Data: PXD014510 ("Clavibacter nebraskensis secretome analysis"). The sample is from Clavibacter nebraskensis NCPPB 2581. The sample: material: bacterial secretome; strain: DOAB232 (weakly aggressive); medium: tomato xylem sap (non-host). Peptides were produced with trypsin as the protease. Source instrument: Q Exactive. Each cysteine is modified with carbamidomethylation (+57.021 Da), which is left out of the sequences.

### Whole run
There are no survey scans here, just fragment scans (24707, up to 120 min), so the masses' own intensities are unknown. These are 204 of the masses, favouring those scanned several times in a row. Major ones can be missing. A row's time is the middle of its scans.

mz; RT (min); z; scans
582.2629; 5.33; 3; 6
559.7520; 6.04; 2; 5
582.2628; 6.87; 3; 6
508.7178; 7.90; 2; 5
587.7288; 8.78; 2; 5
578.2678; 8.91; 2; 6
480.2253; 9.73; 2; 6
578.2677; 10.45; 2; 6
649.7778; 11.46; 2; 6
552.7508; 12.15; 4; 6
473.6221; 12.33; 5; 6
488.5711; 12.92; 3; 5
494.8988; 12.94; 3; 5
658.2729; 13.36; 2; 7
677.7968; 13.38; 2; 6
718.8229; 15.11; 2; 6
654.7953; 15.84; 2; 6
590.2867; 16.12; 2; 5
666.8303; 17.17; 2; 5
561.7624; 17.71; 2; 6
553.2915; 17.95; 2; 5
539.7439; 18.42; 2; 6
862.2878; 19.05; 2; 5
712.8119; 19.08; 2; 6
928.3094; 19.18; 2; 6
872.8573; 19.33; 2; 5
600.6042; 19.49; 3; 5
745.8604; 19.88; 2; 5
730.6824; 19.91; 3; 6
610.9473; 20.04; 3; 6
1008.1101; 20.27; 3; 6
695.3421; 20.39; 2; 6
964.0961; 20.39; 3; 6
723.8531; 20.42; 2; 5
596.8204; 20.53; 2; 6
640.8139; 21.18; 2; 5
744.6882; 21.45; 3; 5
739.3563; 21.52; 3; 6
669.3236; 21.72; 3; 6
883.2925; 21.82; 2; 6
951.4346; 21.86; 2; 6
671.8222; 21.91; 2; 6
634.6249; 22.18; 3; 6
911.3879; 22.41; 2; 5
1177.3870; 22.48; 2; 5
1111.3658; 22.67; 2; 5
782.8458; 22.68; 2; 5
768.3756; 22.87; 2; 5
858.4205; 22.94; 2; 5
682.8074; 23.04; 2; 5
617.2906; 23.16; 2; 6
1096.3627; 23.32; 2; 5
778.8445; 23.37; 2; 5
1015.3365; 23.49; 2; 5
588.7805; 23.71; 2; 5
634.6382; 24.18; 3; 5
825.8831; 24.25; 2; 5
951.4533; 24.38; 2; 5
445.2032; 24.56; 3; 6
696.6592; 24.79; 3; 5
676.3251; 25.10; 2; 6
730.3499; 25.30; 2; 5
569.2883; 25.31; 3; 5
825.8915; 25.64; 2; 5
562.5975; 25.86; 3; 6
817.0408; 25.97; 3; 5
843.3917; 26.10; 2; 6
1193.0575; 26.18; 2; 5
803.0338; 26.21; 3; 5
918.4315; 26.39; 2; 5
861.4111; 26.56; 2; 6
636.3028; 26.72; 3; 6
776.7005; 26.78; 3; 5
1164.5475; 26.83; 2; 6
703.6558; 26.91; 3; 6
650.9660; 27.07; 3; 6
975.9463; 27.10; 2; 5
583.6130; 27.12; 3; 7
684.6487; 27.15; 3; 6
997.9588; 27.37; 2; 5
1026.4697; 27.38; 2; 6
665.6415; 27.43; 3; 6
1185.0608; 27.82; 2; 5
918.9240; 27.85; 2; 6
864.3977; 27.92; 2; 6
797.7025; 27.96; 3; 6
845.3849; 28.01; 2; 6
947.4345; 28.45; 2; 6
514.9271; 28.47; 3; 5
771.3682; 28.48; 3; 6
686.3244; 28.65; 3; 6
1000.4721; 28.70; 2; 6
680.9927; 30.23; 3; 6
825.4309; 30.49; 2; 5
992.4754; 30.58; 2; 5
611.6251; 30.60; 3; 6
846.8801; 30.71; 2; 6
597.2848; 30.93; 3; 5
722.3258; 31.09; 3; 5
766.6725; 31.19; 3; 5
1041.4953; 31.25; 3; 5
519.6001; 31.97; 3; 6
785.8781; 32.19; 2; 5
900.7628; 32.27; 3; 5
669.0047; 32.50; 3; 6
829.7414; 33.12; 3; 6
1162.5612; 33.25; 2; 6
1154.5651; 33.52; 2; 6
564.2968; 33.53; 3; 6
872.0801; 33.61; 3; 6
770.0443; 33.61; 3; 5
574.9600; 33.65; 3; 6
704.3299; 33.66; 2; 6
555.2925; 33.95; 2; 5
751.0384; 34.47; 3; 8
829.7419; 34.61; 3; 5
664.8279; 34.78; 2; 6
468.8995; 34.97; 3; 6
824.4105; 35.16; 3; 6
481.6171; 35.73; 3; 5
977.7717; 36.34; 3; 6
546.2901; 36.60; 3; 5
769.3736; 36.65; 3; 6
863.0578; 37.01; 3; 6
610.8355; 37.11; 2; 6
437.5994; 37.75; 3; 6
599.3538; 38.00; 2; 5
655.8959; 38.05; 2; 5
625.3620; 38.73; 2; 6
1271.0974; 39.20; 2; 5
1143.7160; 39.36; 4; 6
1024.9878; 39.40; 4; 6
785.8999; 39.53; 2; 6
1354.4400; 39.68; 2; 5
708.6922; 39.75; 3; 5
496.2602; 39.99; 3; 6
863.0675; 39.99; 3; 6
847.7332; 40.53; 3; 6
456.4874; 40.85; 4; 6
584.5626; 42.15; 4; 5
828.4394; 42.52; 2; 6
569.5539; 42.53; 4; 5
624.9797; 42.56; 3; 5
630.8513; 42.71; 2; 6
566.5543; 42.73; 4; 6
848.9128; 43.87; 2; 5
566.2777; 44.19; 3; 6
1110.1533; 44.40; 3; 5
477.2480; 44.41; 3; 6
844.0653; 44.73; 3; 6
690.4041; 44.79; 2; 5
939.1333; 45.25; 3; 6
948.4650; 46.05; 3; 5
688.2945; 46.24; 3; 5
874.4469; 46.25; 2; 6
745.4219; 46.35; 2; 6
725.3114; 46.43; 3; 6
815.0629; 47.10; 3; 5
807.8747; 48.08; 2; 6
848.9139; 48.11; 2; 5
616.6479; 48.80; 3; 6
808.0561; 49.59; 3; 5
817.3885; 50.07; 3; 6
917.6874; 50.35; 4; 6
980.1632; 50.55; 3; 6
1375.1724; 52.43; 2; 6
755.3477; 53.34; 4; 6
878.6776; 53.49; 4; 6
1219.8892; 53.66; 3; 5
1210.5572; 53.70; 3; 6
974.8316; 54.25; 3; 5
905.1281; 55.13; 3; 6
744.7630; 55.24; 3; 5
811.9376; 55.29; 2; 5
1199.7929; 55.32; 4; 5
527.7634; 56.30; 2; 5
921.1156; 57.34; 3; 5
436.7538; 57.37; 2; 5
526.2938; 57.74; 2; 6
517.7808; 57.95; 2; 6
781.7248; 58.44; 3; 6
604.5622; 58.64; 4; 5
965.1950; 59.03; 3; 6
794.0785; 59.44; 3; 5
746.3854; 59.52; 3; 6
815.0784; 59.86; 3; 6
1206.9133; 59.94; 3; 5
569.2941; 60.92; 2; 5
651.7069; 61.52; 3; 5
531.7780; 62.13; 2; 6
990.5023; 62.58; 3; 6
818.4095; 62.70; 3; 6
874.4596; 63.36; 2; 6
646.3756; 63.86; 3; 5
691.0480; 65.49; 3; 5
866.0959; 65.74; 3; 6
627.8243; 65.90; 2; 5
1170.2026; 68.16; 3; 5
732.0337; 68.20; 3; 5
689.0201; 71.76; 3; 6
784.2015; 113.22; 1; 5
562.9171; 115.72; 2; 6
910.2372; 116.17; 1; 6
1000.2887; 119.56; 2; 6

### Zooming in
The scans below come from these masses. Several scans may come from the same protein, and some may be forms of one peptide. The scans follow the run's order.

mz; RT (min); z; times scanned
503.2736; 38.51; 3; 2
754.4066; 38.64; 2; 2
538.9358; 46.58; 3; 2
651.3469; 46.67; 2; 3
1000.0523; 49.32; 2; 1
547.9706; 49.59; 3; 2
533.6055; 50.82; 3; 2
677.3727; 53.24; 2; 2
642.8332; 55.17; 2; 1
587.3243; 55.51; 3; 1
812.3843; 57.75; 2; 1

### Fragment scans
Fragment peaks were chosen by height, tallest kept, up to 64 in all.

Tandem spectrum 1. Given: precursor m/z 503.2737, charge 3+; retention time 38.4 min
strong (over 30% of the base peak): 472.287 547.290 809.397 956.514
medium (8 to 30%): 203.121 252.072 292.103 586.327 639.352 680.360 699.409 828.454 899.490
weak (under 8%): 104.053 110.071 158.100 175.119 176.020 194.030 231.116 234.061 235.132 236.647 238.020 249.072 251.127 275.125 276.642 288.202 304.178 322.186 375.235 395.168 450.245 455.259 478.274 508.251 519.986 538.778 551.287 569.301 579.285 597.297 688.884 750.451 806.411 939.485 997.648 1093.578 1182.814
What each peak is: 104.05: imm(M); 110.07: imm(H); 175.12: y(1); 203.12: a(2); 231.12: b(2); 236.65: y(4)++; 288.20: y(2); 322.19: internal ALH; 375.24: y(3); 395.17: internal HGAE; 450.25: y(8)++; 455.26: y(4)-NH3; 472.29: y(4); 538.78: y(10)-NH3++; 547.29: y(10)++; 569.30: y(5)-NH3; 586.33: y(5); 639.35: y(12)++; 680.36: b(7); 688.88: y(13)++; 699.41: y(6); 809.40: b(8); 828.45: y(7); 899.49: y(8); 939.49: y(9)-NH3; 956.51: y(9); 1093.58: y(10)
Ranked matches:
#1 MVALHGAELNPSIR, 99%
Protein: Fe3+-siderophore ABC transporter,substrate binding protein (CMN_00335, A0AAI8ZG53)

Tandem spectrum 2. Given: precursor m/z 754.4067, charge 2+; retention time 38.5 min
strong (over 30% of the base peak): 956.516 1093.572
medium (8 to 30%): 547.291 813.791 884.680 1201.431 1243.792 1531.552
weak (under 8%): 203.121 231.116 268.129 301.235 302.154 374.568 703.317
Same neutral mass as scan 1, in a different charge state and at about the same time. The peaks in common include that scan's b(2), y(9), y(10) and y(10)++.
What each peak is: 203.12: a(2); 231.12: b(2); 302.15: b(3); 547.29: y(10)++; 956.52: y(9); 1093.57: y(10)
Ranked matches:
#1 MVALHGAELNPSIR, 90%
Protein: Fe3+-siderophore ABC transporter,substrate binding protein (CMN_00335, A0AAI8ZG53)

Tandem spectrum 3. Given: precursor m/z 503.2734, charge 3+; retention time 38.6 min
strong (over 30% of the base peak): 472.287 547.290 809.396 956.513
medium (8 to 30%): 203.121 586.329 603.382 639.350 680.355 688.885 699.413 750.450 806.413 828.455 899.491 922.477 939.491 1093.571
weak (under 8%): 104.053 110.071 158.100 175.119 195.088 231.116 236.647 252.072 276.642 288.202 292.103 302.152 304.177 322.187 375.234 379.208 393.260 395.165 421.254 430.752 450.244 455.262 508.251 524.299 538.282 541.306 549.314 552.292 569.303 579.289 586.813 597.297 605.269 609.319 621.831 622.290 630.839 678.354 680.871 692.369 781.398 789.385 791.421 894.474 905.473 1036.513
Same neutral mass as scan 2, in a different charge state and at about the same time. The peaks in common include scan 2's b(2), b(3), y(9), y(10) and y(10)++.
What each peak is: 104.05: imm(M); 110.07: imm(H); 175.12: y(1); 195.09: internal HG; 203.12: a(2); 231.12: b(2); 236.65: y(4)++; 288.20: y(2); 302.15: b(3); 322.19: internal ALH; 375.23: y(3); 379.21: internal ALHG; 395.17: internal HGAE; 421.25: internal VALH; 455.26: y(4)-NH3; 472.29: y(4); 524.30: a(5); 538.28: y(10)-H2O++; 547.29: y(10)++; 552.29: b(5); 569.30: y(5)-NH3; 586.33: y(5); 609.32: b(6); 630.84: y(12)-NH3++; 639.35: y(12)++; 680.36: b(7); 688.89: y(13)++; 699.41: y(6); 781.40: a(8); 809.40: b(8); 828.46: y(7); 899.49: y(8); 922.48: b(9); 939.49: y(9)-NH3; 956.51: y(9); 1036.51: b(10); 1093.57: y(10)
Ranked matches:
#1 MVALHGAELNPSIR, 99%
Protein: Fe3+-siderophore ABC transporter,substrate binding protein (CMN_00335, A0AAI8ZG53)

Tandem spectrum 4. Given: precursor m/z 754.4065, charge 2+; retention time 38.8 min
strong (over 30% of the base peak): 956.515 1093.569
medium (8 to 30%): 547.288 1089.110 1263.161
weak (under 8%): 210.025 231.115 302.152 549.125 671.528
The same neutral mass as scan 3, in a different charge state and at about the same time. The peaks in common include scan 3's b(2), b(3), y(9), y(10) and y(10)++.
What each peak is: 231.12: b(2); 302.15: b(3); 547.29: y(10)++; 956.52: y(9); 1093.57: y(10)
Ranked matches:
#1 MVALHGAELNPSIR, 90%
Protein: Fe3+-siderophore ABC transporter,substrate binding protein (CMN_00335, A0AAI8ZG53)

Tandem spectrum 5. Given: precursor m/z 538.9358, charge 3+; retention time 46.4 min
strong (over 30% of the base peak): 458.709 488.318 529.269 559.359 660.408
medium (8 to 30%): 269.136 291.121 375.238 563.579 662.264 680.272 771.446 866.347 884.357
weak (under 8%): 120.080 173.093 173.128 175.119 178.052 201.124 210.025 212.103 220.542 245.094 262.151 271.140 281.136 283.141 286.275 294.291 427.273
What each peak is: 120.08: imm(F); 173.09: internal AT; 173.13: internal LS-CO; 175.12: y(1); 201.12: internal LS; 262.15: y(2); 375.24: y(3); 488.32: y(4); 559.36: y(5); 660.41: y(6); 662.26: b(7)-H2O; 680.27: b(7); 771.45: y(8)-NH3; 866.35: b(9)-H2O; 884.36: b(9)
Ranked matches:
#1 TPYM(+15.99)GGGFGATALLSR, 99%
Protein: Fe3+-siderophore ABC transporter,substrate binding protein (CMN_00335, A0AAI8ZG53)

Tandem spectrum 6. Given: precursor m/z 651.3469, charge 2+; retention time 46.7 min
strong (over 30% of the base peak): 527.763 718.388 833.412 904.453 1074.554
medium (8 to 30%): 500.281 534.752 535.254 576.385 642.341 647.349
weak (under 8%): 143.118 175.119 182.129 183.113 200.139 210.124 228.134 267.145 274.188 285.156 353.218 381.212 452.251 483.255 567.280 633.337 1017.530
What each peak is: 175.12: y(1); 200.14: a(2); 210.12: b(2)-H2O; 228.13: b(2); 267.15: b(3)-H2O; 274.19: y(2); 285.16: b(3); 381.21: b(4)-NH3; 452.25: b(5)-NH3; 483.26: y(4)-NH3; 500.28: y(4); 567.28: b(6)-NH3; 642.34: prec-H2O++; 647.35: y(5); 718.39: y(6); 833.41: y(7); 904.45: y(8); 1017.53: y(9); 1074.55: y(10)
Ranked matches:
#1 QVGLADAFPEVR, 99%
Protein: Fe3+-siderophore ABC transporter,substrate binding protein (CMN_00335, A0AAI8ZG53)

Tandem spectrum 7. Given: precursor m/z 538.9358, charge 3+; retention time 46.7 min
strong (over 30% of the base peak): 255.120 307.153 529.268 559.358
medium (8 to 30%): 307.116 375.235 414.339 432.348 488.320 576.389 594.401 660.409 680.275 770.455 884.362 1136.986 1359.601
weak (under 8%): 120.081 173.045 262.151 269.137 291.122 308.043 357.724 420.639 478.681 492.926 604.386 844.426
The same precursor as scan 5 and at about the same time. Recurring here: scan 5's b(7), b(9), y(2), y(3), y(4), y(5) and y(6).
What each peak is: 120.08: imm(F); 262.15: y(2); 375.24: y(3); 488.32: y(4); 559.36: y(5); 660.41: y(6); 680.28: b(7); 770.46: y(8)-H2O; 884.36: b(9)
Ranked matches:
#1 TPYM(+15.99)GGGFGATALLSR, 90%
Protein: Fe3+-siderophore ABC transporter,substrate binding protein (CMN_00335, A0AAI8ZG53)

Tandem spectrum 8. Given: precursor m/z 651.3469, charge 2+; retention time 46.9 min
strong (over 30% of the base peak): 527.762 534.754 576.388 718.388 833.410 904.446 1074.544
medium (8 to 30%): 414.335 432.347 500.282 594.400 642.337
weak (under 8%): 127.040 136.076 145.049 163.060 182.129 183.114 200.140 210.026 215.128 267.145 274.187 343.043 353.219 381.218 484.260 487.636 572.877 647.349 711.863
The same precursor as scan 6 and at about the same time. Recurring here: scan 6's y(2), y(4), y(5), y(6), y(7), y(8) and y(10).
What each peak is: 200.14: a(2); 267.15: b(3)-H2O; 274.19: y(2); 381.22: b(4)-NH3; 500.28: y(4); 642.34: prec-H2O++; 647.35: y(5); 718.39: y(6); 833.41: y(7); 904.45: y(8); 1074.54: y(10)
Ranked matches:
#1 QVGLADAFPEVR, 99%
Protein: Fe3+-siderophore ABC transporter,substrate binding protein (CMN_00335, A0AAI8ZG53)

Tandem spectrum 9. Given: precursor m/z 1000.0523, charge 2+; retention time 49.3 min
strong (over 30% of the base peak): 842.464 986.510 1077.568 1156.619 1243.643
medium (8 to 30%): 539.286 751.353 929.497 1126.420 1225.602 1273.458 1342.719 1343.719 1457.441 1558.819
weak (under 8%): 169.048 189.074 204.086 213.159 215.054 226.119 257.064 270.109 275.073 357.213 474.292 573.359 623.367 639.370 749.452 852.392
What each peak is: 213.16: b(2); 270.11: internal PGD; 357.21: y(3)-H2O; 474.29: y(4); 573.36: y(5); 639.37: b(6)-H2O; 842.46: y(8); 929.50: y(9); 986.51: y(10); 1156.62: y(12); 1243.64: y(13); 1342.72: y(14); 1343.72: y(14) 13C
Ranked matches:
#1 VILTTEVSGLGSPGDVVEVK, 90%
Protein: Large ribosomal subunit protein bL9 (rplI, A0AAI8ZKW8)

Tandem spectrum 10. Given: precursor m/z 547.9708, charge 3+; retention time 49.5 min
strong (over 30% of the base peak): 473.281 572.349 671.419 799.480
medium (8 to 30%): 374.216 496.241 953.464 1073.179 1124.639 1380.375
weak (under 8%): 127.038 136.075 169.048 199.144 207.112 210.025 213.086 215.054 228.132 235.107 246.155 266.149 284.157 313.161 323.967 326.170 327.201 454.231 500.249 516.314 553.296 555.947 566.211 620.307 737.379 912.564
What each peak is: 136.08: imm(Y); 199.14: internal VV; 207.11: a(2); 213.09: internal PD; 228.13: internal VQ; 235.11: b(2); 246.16: y(2); 266.15: internal PSV-H2O; 284.16: internal PSV; 326.17: internal PDL; 327.20: internal VVQ; 374.22: y(3); 454.23: internal PDLGA; 473.28: y(4); 496.24: internal PSVPD; 500.25: b(5)-H2O; 553.30: internal PDLGAV; 572.35: y(5); 671.42: y(6); 799.48: y(8); 912.56: y(9); 953.46: b(10)-H2O; 1124.64: y(11)
Ranked matches:
#1 YAPSVPDLGAVVVQAR, 99%
Protein: Cell surface protein (wcoA, A0AAI8ZGW9)

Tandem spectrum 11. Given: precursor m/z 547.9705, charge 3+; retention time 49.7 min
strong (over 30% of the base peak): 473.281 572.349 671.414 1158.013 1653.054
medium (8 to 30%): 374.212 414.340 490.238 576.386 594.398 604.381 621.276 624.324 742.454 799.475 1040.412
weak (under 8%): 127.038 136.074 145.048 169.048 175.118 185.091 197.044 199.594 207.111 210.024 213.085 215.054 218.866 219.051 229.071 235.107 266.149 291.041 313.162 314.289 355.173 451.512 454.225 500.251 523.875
Same precursor as scan 10 and at about the same time. Recurring here: that scan's b(2), y(3), y(4), y(5), y(6) and y(8).
What each peak is: 136.07: imm(Y); 175.12: y(1); 185.09: internal PS; 207.11: a(2); 213.09: internal PD; 235.11: b(2); 374.21: y(3); 454.23: internal PDLGA; 473.28: y(4); 500.25: b(5)-H2O; 572.35: y(5); 671.41: y(6); 742.45: y(7); 799.48: y(8)
Ranked matches:
#1 YAPSVPDLGAVVVQAR, 99%
Protein: Cell surface protein (wcoA, A0AAI8ZGW9)

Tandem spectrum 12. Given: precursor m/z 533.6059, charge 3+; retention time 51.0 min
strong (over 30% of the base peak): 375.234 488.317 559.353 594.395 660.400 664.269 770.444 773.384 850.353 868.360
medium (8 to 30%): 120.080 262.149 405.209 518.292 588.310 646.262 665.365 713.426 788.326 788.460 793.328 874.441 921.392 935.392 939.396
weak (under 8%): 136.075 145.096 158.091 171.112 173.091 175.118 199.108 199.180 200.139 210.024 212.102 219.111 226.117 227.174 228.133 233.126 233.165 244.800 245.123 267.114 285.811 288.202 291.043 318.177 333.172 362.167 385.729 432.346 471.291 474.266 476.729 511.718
Compared with scan 5, the neutral mass is about 15.99 Da lighter. Shared peaks include that scan's y(1), y(2), y(3), y(4), y(5) and y(6). Shifted by that mass: that scan's b(7) to 664.27, b(9) to 868.36.
What each peak is: 120.08: imm(F); 136.08: imm(Y); 145.10: internal AT-CO; 158.09: y(1)-NH3; 171.11: a(2); 173.09: internal AT; 175.12: y(1); 199.11: b(2); 199.18: internal LL-CO; 227.17: internal LL; 245.12: y(2)-NH3; 262.15: y(2); 362.17: b(3); 375.23: y(3); 385.73: y(8)-H2O++; 471.29: y(4)-NH3; 488.32: y(4); 559.35: y(5); 646.26: b(7)-H2O; 660.40: y(6); 664.27: b(7); 713.43: y(7)-H2O; 770.44: y(8)-H2O; 788.46: y(8); 793.33: b(8)-H2O; 850.35: b(9)-H2O; 868.36: b(9); 921.39: b(10)-H2O; 939.40: b(10)
Ranked matches:
#1 TPYMGGGFGATALLSR, 99%
Protein: Fe3+-siderophore ABC transporter,substrate binding protein (CMN_00335, A0AAI8ZG53)

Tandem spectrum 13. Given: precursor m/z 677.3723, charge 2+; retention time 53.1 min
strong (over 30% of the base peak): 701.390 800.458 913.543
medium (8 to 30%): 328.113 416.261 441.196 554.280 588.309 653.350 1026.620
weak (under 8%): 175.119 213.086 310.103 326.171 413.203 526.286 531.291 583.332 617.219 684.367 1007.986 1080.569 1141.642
What each peak is: 175.12: y(1); 213.09: b(2); 310.10: b(3)-H2O; 326.17: internal PDI; 328.11: b(3); 413.20: a(4); 416.26: y(3); 441.20: b(4); 526.29: a(5); 531.29: y(4); 554.28: b(5); 588.31: y(5); 653.35: b(6); 684.37: y(6)-NH3; 701.39: y(6); 800.46: y(7); 913.54: y(8); 1026.62: y(9); 1141.64: y(10)
Ranked matches:
#1 DPDILVLGDLQR, 99%
Protein: Fe3+-siderophore ABC transporter,substrate binding protein (CMN_00335, A0AAI8ZG53)

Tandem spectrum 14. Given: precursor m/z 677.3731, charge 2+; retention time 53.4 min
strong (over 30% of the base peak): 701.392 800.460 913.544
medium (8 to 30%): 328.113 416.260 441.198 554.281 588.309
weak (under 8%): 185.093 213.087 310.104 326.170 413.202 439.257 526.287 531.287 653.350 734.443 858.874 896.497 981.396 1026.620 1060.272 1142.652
Same precursor as scan 13 and at about the same time. The peaks in common include that scan's b(6), y(3), y(4), y(5), y(6), y(7), y(8) and y(9).
What each peak is: 185.09: a(2); 213.09: b(2); 310.10: b(3)-H2O; 326.17: internal PDI; 328.11: b(3); 413.20: a(4); 416.26: y(3); 439.26: internal PDIL; 441.20: b(4); 526.29: a(5); 531.29: y(4); 554.28: b(5); 588.31: y(5); 653.35: b(6); 701.39: y(6); 800.46: y(7); 913.54: y(8); 1026.62: y(9)
Ranked matches:
#1 DPDILVLGDLQR, 99%
Protein: Fe3+-siderophore ABC transporter,substrate binding protein (CMN_00335, A0AAI8ZG53)

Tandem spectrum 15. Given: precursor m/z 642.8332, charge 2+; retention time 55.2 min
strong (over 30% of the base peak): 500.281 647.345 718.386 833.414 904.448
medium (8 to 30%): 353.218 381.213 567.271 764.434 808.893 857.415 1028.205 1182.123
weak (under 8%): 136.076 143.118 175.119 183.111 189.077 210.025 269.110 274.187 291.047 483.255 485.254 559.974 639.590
Compared with scan 6, this peptide measures about 17.03 Da lighter. Recurring here: that scan's y(1), y(2), y(4), y(5), y(6), y(7) and y(8).
What each peak is: 175.12: y(1); 183.11: a(2); 274.19: y(2); 353.22: a(4); 381.21: b(4); 483.26: y(4)-NH3; 500.28: y(4); 567.27: b(6); 647.35: y(5); 718.39: y(6); 833.41: y(7); 904.45: y(8)
Ranked matches:
#1 (-17.03)-QVGLADAFPEVR, 99%
Protein: Fe3+-siderophore ABC transporter,substrate binding protein (CMN_00335, A0AAI8ZG53)

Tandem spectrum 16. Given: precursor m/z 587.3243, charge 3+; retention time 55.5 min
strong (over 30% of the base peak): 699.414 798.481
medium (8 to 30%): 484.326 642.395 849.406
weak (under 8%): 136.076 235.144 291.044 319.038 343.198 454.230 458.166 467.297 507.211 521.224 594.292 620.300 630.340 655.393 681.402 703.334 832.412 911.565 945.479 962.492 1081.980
What each peak is: 136.08: imm(Y); 235.14: a(2); 343.20: internal ITQ; 467.30: y(4)-NH3; 484.33: y(4); 507.21: b(4); 521.22: internal YDEI; 620.30: b(5); 642.40: y(6); 681.40: y(7)-H2O; 699.41: y(7); 703.33: b(6)-H2O; 798.48: y(8); 849.41: b(7); 911.57: y(9); 962.49: b(8)
Ranked matches:
#1 VYDEITQLVGGTPLVR, 90%
Protein: Cysteine synthase (cysK, A0AAI8ZGM7)

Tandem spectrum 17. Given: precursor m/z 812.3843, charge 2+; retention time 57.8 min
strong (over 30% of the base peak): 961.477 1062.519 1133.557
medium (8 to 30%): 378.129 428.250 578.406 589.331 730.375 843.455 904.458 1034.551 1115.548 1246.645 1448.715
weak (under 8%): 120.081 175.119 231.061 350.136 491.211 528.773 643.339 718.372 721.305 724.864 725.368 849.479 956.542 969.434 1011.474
What each peak is: 120.08: imm(F); 175.12: y(1); 231.06: b(2); 350.14: a(3); 378.13: b(3); 491.21: b(4); 589.33: y(5); 718.37: y(6); 904.46: y(7); 961.48: y(8); 1062.52: y(9); 1115.55: y(10)-H2O; 1133.56: y(10); 1246.65: y(11)
Ranked matches:
#1 DDFIATGWETVVDR, 99%
Protein: Fe3+-siderophore ABC transporter,substrate binding protein (CMN_00335, A0AAI8ZG53)

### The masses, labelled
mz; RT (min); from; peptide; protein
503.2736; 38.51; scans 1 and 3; MVALHGAELNPSIR; Fe3+-siderophore ABC transporter,substrate binding protein (A0AAI8ZG53)
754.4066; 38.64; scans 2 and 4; MVALHGAELNPSIR; Fe3+-siderophore ABC transporter,substrate binding protein (A0AAI8ZG53)
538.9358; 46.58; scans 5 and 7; TPYM(+15.99)GGGFGATALLSR; Fe3+-siderophore ABC transporter,substrate binding protein (A0AAI8ZG53)
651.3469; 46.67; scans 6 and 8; QVGLADAFPEVR; Fe3+-siderophore ABC transporter,substrate binding protein (A0AAI8ZG53)
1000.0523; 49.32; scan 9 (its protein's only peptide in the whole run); VILTTEVSGLGSPGDVVEVK; rplI (rests on one peptide)
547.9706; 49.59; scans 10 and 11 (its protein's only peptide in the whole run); YAPSVPDLGAVVVQAR; wcoA (rests on one peptide)
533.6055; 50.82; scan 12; TPYMGGGFGATALLSR; Fe3+-siderophore ABC transporter,substrate binding protein (A0AAI8ZG53)
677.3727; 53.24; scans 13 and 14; DPDILVLGDLQR; Fe3+-siderophore ABC transporter,substrate binding protein (A0AAI8ZG53)
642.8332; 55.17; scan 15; (-17.03)-QVGLADAFPEVR; Fe3+-siderophore ABC transporter,substrate binding protein (A0AAI8ZG53)
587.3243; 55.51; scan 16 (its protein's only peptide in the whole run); VYDEITQLVGGTPLVR; cysK (rests on one peptide)
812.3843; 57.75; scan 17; DDFIATGWETVVDR; Fe3+-siderophore ABC transporter,substrate binding protein (A0AAI8ZG53)

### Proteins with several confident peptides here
- Scans 1, 2, 3, 4, 5, 6, 7, 8, 12, 13, 14, 15 and 17: 5 peptides of Fe3+-siderophore ABC transporter,substrate binding protein (CMN_00335, A0AAI8ZG53). These scans cover residues 232-285 and 317-330 of its 349 residues.